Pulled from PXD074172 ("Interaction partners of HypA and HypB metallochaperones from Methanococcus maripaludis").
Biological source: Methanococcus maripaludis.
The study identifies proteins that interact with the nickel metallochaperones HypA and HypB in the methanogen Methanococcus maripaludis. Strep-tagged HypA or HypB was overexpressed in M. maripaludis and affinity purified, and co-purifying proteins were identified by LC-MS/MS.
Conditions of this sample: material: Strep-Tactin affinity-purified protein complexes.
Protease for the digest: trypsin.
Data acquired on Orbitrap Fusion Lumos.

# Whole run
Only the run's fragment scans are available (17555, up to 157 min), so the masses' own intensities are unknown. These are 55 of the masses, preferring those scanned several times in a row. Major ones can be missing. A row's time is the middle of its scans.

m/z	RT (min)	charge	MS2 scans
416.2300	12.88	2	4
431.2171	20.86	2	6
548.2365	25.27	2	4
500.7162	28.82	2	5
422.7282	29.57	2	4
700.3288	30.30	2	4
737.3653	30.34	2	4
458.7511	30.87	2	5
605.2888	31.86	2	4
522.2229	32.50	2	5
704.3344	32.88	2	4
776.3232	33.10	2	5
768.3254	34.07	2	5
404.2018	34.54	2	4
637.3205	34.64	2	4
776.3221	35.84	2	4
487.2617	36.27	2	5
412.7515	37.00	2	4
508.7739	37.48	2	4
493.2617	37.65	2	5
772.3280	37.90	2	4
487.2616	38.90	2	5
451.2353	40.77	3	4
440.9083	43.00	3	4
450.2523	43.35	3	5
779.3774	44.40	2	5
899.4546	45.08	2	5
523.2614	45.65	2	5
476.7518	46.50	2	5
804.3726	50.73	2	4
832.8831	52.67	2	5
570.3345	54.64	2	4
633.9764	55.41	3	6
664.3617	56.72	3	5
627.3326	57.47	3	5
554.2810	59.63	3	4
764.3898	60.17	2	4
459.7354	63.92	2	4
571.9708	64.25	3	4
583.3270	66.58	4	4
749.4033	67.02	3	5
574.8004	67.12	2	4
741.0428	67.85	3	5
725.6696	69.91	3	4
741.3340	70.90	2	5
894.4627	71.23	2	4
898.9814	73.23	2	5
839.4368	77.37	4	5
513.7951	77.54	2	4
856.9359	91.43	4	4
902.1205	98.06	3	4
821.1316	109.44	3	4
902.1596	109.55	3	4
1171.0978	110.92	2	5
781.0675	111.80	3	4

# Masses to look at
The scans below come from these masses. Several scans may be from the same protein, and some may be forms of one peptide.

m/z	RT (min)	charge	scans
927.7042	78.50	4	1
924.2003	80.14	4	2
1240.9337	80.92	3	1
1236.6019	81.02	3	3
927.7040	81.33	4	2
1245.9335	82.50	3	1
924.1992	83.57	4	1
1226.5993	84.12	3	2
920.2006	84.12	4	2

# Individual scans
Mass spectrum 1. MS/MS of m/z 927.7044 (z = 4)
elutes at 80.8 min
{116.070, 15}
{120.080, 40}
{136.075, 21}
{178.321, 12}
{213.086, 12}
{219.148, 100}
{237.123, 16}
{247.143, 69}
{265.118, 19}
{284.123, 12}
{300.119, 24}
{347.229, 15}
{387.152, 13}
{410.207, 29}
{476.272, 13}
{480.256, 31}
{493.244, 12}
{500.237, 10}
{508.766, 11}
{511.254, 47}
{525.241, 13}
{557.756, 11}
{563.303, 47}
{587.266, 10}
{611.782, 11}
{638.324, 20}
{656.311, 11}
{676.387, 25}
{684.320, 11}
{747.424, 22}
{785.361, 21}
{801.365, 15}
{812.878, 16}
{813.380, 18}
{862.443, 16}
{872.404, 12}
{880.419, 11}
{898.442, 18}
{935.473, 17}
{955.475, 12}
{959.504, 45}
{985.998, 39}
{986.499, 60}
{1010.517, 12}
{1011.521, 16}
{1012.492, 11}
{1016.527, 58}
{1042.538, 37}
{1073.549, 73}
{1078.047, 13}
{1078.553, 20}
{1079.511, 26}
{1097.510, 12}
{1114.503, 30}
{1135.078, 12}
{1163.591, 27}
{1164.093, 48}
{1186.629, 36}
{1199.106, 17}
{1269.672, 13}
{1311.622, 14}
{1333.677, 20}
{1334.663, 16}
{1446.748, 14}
Possible peptides:
1. FVYTPSDSLSEAAENAIAGAGHAIM[+15.9949]IGGPDAISETVK via the M+2 peak (confidence 90%)
Annotated peaks: y3 = 347.229 | y4 = 476.272 | y5 = 563.303 | y6 = 676.387 | y7 = 747.424 | y8 = 862.443 | y9 = 959.504 | y9++ = 480.256 | y10 = 1016.527 | y10++ = 508.766 | y11 = 1073.549 | y12 = 1186.629 | y13 = 1333.677 | y14 = 1446.748 | b2 = 247.143 | b3 = 410.207 | b4 = 511.254 | b10 = 1097.510 | y13-CH4SO = 1269.672 | b4-H2O = 493.244 | b10-H2O = 1079.511 | a2 = 219.148 | int. PD = 213.086 | int. YT-CO = 237.123 | int. YT = 265.118 | int. PDA = 284.123 | int. PSD = 300.119 | int. PSDS = 387.152 | int. PSDSL = 500.237 | int. PSDSLS = 587.266 | F immonium = 120.080 | Y immonium = 136.075

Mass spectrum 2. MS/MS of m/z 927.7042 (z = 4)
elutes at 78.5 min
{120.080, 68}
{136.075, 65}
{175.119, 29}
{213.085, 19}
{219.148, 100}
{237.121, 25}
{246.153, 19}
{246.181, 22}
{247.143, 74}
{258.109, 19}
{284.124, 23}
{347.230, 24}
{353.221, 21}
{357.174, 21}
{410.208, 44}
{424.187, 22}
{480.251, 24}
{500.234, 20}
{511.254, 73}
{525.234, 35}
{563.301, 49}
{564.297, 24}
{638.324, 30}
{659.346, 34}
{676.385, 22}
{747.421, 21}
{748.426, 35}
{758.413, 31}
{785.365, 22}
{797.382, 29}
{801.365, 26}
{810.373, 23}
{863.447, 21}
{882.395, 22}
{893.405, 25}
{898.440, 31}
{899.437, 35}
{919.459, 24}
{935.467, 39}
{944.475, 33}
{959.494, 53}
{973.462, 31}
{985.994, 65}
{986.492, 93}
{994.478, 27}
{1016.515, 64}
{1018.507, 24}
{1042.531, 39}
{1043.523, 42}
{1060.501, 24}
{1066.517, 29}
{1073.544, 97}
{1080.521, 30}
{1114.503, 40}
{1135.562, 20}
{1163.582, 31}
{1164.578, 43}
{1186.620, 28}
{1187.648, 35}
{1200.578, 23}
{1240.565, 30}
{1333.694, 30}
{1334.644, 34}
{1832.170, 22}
Possible peptides:
1. FVYTPSDSLSEAAENAIAGAGHAIM[+15.9949]IGGPDAISETVK via the M+2 peak (confidence 80%)
2. FVYTPSDSLSEAAENAIAGAGH[+15.9949]AIMIGGPDAISETVK via the M+2 peak (confidence 5%)
3. none of these (confidence 15%)
The doubt is over which residue is modified.
Annotated peaks (first sequence): y2 = 246.181 | y3 = 347.230 | y5 = 563.301 | y6 = 676.385 | y7 = 747.421 | y9 = 959.494 | y9++ = 480.251 | y10 = 1016.515 | y11 = 1073.544 | y12 = 1186.620 | y28+++ = 899.437 | b2 = 247.143 | b3 = 410.208 | b4 = 511.254 | b7 = 810.373 | a2 = 219.148 | int. PDA = 284.124 | int. PSDSL = 500.234 | F immonium = 120.080 | Y immonium = 136.075 | y7 isotope = 748.426

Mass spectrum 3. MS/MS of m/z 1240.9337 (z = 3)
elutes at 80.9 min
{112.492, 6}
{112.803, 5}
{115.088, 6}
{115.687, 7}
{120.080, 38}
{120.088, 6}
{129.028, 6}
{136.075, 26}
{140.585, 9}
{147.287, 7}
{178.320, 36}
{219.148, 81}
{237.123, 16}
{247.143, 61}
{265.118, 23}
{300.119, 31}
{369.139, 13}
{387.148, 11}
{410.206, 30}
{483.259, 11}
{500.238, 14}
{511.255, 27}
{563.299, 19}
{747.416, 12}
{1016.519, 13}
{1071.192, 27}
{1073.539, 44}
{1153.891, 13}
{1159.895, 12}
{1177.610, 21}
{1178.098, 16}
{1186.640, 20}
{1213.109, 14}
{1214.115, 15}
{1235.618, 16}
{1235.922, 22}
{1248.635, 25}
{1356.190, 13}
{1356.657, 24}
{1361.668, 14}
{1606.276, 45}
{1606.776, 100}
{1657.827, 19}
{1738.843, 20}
Possible peptides:
1. FVYTPSDSLSEAAENAITGAGHAIMIGGPDAISETVK via the M+1 peak (confidence 35%)
2. FVYTPSDSLSEAAEN[+0.9840]AITGAGHAIMIGGPDAISETVK (confidence 25%)
3. none of these (confidence 40%)
The 1 Da shift has two readings: isotope or deamidation.
Annotated peaks (first sequence): y5 = 563.299 | y7 = 747.416 | y10 = 1016.519 | y11 = 1073.539 | y12 = 1186.640 | b2 = 247.143 | b3 = 410.206 | b4 = 511.255 | a2 = 219.148 | a4 = 483.259 | int. PSD = 300.119 | int. PSDS = 387.148 | F immonium = 120.080 | Y immonium = 136.075

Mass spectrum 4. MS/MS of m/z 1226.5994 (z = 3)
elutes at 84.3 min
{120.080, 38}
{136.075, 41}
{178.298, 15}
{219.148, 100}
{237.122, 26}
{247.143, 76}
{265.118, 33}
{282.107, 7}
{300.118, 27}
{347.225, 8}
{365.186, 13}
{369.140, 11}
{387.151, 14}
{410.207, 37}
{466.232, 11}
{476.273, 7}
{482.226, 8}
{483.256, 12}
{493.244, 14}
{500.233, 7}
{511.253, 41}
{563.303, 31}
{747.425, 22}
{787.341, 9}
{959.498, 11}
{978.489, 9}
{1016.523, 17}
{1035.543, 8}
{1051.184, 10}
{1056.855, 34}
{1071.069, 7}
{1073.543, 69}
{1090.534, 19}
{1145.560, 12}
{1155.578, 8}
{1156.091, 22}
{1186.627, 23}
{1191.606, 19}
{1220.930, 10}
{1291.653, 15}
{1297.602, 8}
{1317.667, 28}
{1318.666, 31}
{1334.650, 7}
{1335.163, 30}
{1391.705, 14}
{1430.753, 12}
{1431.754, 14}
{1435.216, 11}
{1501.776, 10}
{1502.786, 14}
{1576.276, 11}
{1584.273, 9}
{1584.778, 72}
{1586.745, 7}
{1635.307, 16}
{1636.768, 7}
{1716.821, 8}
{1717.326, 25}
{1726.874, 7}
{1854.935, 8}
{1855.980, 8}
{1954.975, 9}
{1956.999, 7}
Possible peptides:
1. FVYTPSDSLSEAAGNAITGASHAIMIGGPDAISETVK (confidence 99%)
Annotated peaks: y3 = 347.225 | y4 = 476.273 | y5 = 563.303 | y7 = 747.425 | y9 = 959.498 | y10 = 1016.523 | y11 = 1073.543 | y12 = 1186.627 | y13 = 1317.667 | y14 = 1430.753 | y15 = 1501.776 | y20 = 1954.975 | y24++ = 1155.578 | y28++ = 1334.650 | y33++ = 1584.273 | b2 = 247.143 | b3 = 410.207 | b4 = 511.253 | b12 = 1297.602 | b35++ = 1716.821 | b4-H2O = 493.244 | a2 = 219.148 | a4 = 483.256 | precursor-NH3+++ = 1220.930 | int. YT-CO = 237.122 | int. YT = 265.118 | int. PSD-H2O = 282.107 | int. PSD = 300.118 | int. PSDS = 387.151 | int. PSDSL = 500.233 | F immonium = 120.080 | Y immonium = 136.075 | y13 isotope = 1318.666 | y14 isotope = 1431.754 | y15 isotope = 1502.786 | b35++ isotope = 1717.326

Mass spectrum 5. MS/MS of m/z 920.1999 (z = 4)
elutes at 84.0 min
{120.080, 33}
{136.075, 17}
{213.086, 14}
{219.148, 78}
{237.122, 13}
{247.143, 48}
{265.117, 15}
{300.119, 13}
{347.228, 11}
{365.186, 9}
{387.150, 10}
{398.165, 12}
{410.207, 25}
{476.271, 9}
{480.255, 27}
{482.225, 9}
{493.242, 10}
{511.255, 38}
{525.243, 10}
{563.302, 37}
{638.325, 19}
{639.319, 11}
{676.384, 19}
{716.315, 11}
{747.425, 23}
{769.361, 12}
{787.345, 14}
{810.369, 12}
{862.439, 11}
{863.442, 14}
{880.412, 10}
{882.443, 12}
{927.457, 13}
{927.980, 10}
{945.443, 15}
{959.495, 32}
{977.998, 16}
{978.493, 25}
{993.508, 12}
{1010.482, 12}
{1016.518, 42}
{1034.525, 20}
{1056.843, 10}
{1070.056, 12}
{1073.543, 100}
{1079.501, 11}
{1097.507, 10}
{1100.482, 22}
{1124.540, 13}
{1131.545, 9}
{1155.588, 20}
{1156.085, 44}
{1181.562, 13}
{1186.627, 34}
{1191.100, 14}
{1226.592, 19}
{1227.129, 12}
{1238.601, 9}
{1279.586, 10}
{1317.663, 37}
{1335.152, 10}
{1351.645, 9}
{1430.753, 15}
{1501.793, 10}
The same neutral mass as scan 4, at another charge and at about the same time. The peaks in common include scan 4's y9, y10, y11, y12, y13, y14, y15 and y24++.
Possible peptides:
1. FVYTPSDSLSEAAGNAITGASHAIMIGGPDAISETVK (confidence 99%)
Annotated peaks: y3 = 347.228 | y4 = 476.271 | y5 = 563.302 | y6 = 676.384 | y7 = 747.425 | y8 = 862.439 | y9 = 959.495 | y9++ = 480.255 | y10 = 1016.518 | y11 = 1073.543 | y12 = 1186.627 | y13 = 1317.663 | y14 = 1430.753 | y15 = 1501.793 | y17++ = 863.442 | y20++ = 977.998 | y21++ = 1034.525 | y22++ = 1070.056 | y24++ = 1155.588 | y25++ = 1191.100 | b2 = 247.143 | b3 = 410.207 | b4 = 511.255 | b7 = 810.369 | b9 = 1010.482 | b10 = 1097.507 | b23++ = 1124.540 | b4-H2O = 493.242 | b10-H2O = 1079.501 | b12-H2O = 1279.586 | b28-NH3++ = 1351.645 | a2 = 219.148 | int. PD = 213.086 | int. YT-CO = 237.122 | int. YT = 265.117 | int. PSD = 300.119 | int. PSDS = 387.150 | F immonium = 120.080 | Y immonium = 136.075 | y20++ isotope = 978.493 | y24++ isotope = 1156.085

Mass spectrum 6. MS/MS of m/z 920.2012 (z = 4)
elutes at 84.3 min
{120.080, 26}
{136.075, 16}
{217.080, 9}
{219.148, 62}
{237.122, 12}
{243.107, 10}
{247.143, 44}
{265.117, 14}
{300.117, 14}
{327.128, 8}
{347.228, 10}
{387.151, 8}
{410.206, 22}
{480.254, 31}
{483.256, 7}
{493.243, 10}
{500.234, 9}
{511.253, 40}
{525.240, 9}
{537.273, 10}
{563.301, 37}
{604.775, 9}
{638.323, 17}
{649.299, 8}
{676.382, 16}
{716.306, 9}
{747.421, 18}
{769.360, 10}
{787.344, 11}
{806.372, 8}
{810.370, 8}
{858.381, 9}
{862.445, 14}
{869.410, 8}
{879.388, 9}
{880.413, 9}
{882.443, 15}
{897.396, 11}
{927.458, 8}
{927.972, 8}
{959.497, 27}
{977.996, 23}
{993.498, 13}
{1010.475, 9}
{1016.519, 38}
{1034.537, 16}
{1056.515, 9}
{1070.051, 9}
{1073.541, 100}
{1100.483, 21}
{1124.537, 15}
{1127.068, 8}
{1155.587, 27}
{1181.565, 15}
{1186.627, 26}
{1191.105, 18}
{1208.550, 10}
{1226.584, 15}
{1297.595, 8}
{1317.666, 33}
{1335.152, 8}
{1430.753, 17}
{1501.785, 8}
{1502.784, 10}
The same neutral mass as scan 4, at another charge and at about the same time. Recurring here: scan 4's y9, y10, y11, y12, y13, y14, y15 and y24++.
Possible peptides:
1. FVYTPSDSLSEAAGNAITGASHAIMIGGPDAISETVK (confidence 99%)
Annotated peaks: y3 = 347.228 | y5 = 563.301 | y6 = 676.382 | y7 = 747.421 | y8 = 862.445 | y9 = 959.497 | y9++ = 480.254 | y10 = 1016.519 | y11 = 1073.541 | y11++ = 537.273 | y12 = 1186.627 | y13 = 1317.666 | y14 = 1430.753 | y15 = 1501.785 | y20++ = 977.996 | y21++ = 1034.537 | y22++ = 1070.051 | y23++ = 1127.068 | y24++ = 1155.587 | y25++ = 1191.105 | y33+++ = 1056.515 | b2 = 247.143 | b3 = 410.206 | b4 = 511.253 | b7 = 810.370 | b8 = 897.396 | b9 = 1010.475 | b12 = 1297.595 | b23++ = 1124.537 | b4-H2O = 493.243 | b8-H2O = 879.388 | b11-H2O = 1208.550 | a2 = 219.148 | a4 = 483.256 | int. SE = 217.080 | int. YT-CO = 237.122 | int. AGN = 243.107 | int. YT = 265.117 | int. PSD = 300.117 | int. GGPD = 327.128 | int. PSDS = 387.151 | int. PSDSL = 500.234 | F immonium = 120.080 | Y immonium = 136.075 | y15 isotope = 1502.784

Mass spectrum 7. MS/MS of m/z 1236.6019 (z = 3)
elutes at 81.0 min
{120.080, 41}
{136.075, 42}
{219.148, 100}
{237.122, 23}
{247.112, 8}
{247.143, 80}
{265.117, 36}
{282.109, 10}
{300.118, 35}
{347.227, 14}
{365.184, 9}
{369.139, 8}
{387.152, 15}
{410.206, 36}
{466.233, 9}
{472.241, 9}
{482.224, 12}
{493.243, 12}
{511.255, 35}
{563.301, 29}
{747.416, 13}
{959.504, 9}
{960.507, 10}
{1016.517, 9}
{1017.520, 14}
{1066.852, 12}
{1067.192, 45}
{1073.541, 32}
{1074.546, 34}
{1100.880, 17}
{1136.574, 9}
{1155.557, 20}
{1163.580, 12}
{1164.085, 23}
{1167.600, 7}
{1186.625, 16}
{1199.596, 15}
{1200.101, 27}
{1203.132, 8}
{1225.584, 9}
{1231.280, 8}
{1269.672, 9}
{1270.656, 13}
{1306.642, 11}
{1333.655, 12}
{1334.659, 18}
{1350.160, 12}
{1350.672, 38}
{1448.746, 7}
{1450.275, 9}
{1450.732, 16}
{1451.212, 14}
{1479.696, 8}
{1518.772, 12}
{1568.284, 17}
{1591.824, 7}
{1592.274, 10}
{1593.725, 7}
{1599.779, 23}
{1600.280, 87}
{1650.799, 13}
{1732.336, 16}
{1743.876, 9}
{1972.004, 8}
Possible peptides:
1. FVYTPSDSLSEAAENAIAGAGHAIM[+15.9949]IGGPDAISETVK via the M+2 peak (confidence 90%)
Annotated peaks: y3 = 347.227 | y5 = 563.301 | y7 = 747.416 | y9 = 959.504 | y10 = 1016.517 | y11 = 1073.541 | y12 = 1186.625 | y13 = 1333.655 | b2 = 247.143 | b3 = 410.206 | b4 = 511.255 | b4-H2O = 493.243 | b15-H2O = 1593.725 | a2 = 219.148 | int. PSD-H2O = 282.109 | int. PSD = 300.118 | int. PSDS = 387.152 | F immonium = 120.080 | Y immonium = 136.075 | y9 isotope = 960.507 | y10 isotope = 1017.520 | y11 isotope = 1074.546 | y13 isotope = 1334.659

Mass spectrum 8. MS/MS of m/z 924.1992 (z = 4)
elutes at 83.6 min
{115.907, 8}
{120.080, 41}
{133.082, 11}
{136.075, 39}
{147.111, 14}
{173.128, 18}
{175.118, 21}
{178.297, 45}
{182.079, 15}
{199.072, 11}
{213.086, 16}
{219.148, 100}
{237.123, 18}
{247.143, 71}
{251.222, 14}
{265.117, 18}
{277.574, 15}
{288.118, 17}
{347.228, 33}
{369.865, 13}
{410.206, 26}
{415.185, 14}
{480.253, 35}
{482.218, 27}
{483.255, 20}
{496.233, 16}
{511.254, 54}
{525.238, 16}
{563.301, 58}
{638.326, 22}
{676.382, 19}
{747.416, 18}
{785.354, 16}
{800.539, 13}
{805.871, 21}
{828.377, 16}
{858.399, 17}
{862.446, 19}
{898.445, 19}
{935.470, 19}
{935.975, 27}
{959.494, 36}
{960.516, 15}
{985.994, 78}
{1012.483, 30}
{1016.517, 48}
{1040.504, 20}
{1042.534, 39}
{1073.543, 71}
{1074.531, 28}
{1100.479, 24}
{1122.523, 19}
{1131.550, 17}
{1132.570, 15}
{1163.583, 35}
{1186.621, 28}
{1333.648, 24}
Relative to scan 4, this peptide measures about 15.99 Da heavier. Shared peaks include that scan's b4, y3, y5, y7, y9, y10, y11 and y12. Shifted by that mass, divided by the ion's charge: that scan's y13 to 1333.648, y24++ to 1163.583.
Possible peptides:
1. FVYTPSDSLSEAAGNAITGASHAIM[+15.9949]IGGPDAISETVK (confidence 99%)
Annotated peaks: y1 = 147.111 | y3 = 347.228 | y5 = 563.301 | y6 = 676.382 | y7 = 747.416 | y8 = 862.446 | y9 = 959.494 | y9++ = 480.253 | y10 = 1016.517 | y11 = 1073.543 | y12 = 1186.621 | y13 = 1333.648 | y19++ = 935.470 | y20++ = 985.994 | y21++ = 1042.534 | y24++ = 1163.583 | b2 = 247.143 | b3 = 410.206 | b4 = 511.254 | y18-NH3++ = 898.445 | a2 = 219.148 | a4 = 483.255 | int. PD = 213.086 | int. YT-CO = 237.123 | int. YT = 265.117 | int. SEA = 288.118 | F immonium = 120.080 | Y immonium = 136.075 | y19++ isotope = 935.975

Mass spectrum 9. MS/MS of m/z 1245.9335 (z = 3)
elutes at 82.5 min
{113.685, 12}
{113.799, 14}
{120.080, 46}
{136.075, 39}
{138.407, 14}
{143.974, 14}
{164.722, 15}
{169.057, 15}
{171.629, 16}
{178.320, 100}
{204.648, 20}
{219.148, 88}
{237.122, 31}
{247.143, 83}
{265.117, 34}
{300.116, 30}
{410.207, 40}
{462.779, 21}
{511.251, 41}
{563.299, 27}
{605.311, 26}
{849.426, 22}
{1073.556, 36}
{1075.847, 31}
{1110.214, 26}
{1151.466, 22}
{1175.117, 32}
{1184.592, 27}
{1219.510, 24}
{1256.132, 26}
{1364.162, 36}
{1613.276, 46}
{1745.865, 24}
Possible peptides:
1. FVYTPSDSLSEAAENAITGAGHAIM[+15.9949]IGGPDAISETVK (confidence 60%)
2. none of these (confidence 40%)
Annotated peaks: y5 = 563.299 | y11 = 1073.556 | y24++ = 1184.592 | y33++ = 1613.276 | b2 = 247.143 | b3 = 410.207 | b4 = 511.251 | a2 = 219.148 | int. YT-CO = 237.122 | int. YT = 265.117 | int. PSD = 300.116 | F immonium = 120.080 | Y immonium = 136.075

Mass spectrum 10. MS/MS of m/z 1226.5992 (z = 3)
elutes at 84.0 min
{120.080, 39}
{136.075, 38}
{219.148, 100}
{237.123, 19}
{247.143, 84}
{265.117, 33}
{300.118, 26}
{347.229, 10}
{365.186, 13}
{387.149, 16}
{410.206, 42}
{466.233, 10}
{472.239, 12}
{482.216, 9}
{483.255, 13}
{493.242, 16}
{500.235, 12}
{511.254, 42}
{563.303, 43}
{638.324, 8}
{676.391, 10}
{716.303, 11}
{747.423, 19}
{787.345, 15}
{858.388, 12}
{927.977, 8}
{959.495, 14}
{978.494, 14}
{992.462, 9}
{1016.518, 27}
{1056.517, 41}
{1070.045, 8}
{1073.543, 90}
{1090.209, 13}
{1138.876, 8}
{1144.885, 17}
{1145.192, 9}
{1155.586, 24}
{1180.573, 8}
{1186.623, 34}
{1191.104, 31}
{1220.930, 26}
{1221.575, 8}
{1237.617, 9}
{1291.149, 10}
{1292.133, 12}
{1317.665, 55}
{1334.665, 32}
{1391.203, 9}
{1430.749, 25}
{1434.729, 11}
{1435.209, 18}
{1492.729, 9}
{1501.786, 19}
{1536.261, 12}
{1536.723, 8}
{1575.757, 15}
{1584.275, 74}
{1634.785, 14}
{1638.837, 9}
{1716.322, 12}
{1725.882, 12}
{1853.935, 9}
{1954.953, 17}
Same neutral mass as scan 6, in a different charge state and at about the same time. Recurring here: that scan's y11, y12, y13, y14, y15, y22++, y24++ and y25++.
Possible peptides:
1. FVYTPSDSLSEAAGNAITGASHAIMIGGPDAISETVK (confidence 99%)
Annotated peaks: y3 = 347.229 | y5 = 563.303 | y6 = 676.391 | y7 = 747.423 | y9 = 959.495 | y10 = 1016.518 | y11 = 1073.543 | y12 = 1186.623 | y13 = 1317.665 | y14 = 1430.749 | y15 = 1501.786 | y16 = 1638.837 | y17 = 1725.882 | y19 = 1853.935 | y20 = 1954.953 | y22++ = 1070.045 | y24++ = 1155.586 | y25++ = 1191.104 | y27++ = 1291.149 | y28++ = 1334.665 | y29++ = 1391.203 | y30++ = 1434.729 | y33++ = 1584.275 | y34++ = 1634.785 | y35++ = 1716.322 | b2 = 247.143 | b3 = 410.206 | b4 = 511.254 | y11-NH3 = 1056.517 | y33-NH3++ = 1575.757 | b4-H2O = 493.242 | b9-H2O = 992.462 | b31-H2O++ = 1492.729 | a2 = 219.148 | a4 = 483.255 | precursor-NH3+++ = 1220.930 | int. YT-CO = 237.123 | int. YT = 265.117 | int. PSD = 300.118 | int. PSDS = 387.149 | int. PSDSL = 500.235 | F immonium = 120.080 | Y immonium = 136.075

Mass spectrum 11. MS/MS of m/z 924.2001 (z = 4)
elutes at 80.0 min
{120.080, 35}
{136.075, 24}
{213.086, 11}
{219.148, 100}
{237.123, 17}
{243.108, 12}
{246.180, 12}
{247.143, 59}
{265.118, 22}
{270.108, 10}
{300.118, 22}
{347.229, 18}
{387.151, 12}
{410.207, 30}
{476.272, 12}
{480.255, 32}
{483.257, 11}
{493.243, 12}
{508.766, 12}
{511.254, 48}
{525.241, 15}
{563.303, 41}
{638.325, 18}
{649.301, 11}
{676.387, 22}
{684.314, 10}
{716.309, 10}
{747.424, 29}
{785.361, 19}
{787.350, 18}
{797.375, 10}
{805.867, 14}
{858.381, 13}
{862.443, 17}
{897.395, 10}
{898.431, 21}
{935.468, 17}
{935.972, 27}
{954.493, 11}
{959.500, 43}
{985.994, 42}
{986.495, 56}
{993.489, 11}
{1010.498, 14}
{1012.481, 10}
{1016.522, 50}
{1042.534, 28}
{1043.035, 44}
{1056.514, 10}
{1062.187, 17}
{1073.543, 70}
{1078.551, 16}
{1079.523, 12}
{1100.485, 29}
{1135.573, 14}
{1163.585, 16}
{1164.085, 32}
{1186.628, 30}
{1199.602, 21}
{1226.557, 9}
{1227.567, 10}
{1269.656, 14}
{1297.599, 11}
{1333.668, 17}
Same precursor as scan 8, but 4 min earlier. Shared peaks include that scan's y10, y11, y12, y13, y19++, y20++, y21++ and y24++.
Possible peptides:
1. FVYTPSDSLSEAAGNAITGASHAIM[+15.9949]IGGPDAISETVK (confidence 99%)
Annotated peaks: y2 = 246.180 | y3 = 347.229 | y4 = 476.272 | y5 = 563.303 | y6 = 676.387 | y7 = 747.424 | y8 = 862.443 | y9 = 959.500 | y9++ = 480.255 | y10 = 1016.522 | y10++ = 508.766 | y11 = 1073.543 | y12 = 1186.628 | y13 = 1333.668 | y19++ = 935.468 | y20++ = 985.994 | y21++ = 1042.534 | y24++ = 1163.585 | b2 = 247.143 | b3 = 410.207 | b4 = 511.254 | b8 = 897.395 | b11 = 1226.557 | b12 = 1297.599 | y11-NH3 = 1056.514 | b4-H2O = 493.243 | a2 = 219.148 | a4 = 483.257 | int. PD = 213.086 | int. YT-CO = 237.123 | int. AGN = 243.108 | int. YT = 265.118 | int. GPD = 270.108 | int. PSD = 300.118 | int. PSDS = 387.151 | F immonium = 120.080 | Y immonium = 136.075 | y19++ isotope = 935.972 | y20++ isotope = 986.495 | y21++ isotope = 1043.035 | y24++ isotope = 1164.085 | b11 isotope = 1227.567

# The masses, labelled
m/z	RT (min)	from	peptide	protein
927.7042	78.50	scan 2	FVYTPSDSLSEAAENAIAGAGHAIM[+15.9949]IGGPDAISETVK via the M+2 peak (site uncertain)	a variant or close relative of Methanogen extracellular protein (TIGR04279 family) (Q6M0A2)
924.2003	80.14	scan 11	FVYTPSDSLSEAAGNAITGASHAIM[+15.9949]IGGPDAISETVK	Methanogen extracellular protein (TIGR04279 family) (Q6M0A2)
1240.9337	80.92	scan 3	FVYTPSDSLSEAAENAITGAGHAIMIGGPDAISETVK via the M+1 peak (only a guess)	a variant or close relative of Methanogen extracellular protein (TIGR04279 family) (Q6M0A2), if the peptide is right
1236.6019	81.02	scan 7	FVYTPSDSLSEAAENAIAGAGHAIM[+15.9949]IGGPDAISETVK via the M+2 peak	a variant or close relative of Methanogen extracellular protein (TIGR04279 family) (Q6M0A2)
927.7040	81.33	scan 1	FVYTPSDSLSEAAENAIAGAGHAIM[+15.9949]IGGPDAISETVK via the M+2 peak	a variant or close relative of Methanogen extracellular protein (TIGR04279 family) (Q6M0A2)
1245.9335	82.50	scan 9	FVYTPSDSLSEAAENAITGAGHAIM[+15.9949]IGGPDAISETVK (uncertain)	a variant or close relative of Methanogen extracellular protein (TIGR04279 family) (Q6M0A2), if the peptide is right
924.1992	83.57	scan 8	FVYTPSDSLSEAAGNAITGASHAIM[+15.9949]IGGPDAISETVK	Methanogen extracellular protein (TIGR04279 family) (Q6M0A2)
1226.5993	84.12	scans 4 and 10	FVYTPSDSLSEAAGNAITGASHAIMIGGPDAISETVK	Methanogen extracellular protein (TIGR04279 family) (Q6M0A2)
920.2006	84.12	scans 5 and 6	FVYTPSDSLSEAAGNAITGASHAIMIGGPDAISETVK	Methanogen extracellular protein (TIGR04279 family) (Q6M0A2)

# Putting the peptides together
- Scans 1, 2, 4, 5, 6, 7, 8, 10 and 11: 2 peptides of Methanogen extracellular protein (TIGR04279 family) (MMP0369, Q6M0A2) or of its close relatives. Scans 3 and 9 may belong here too.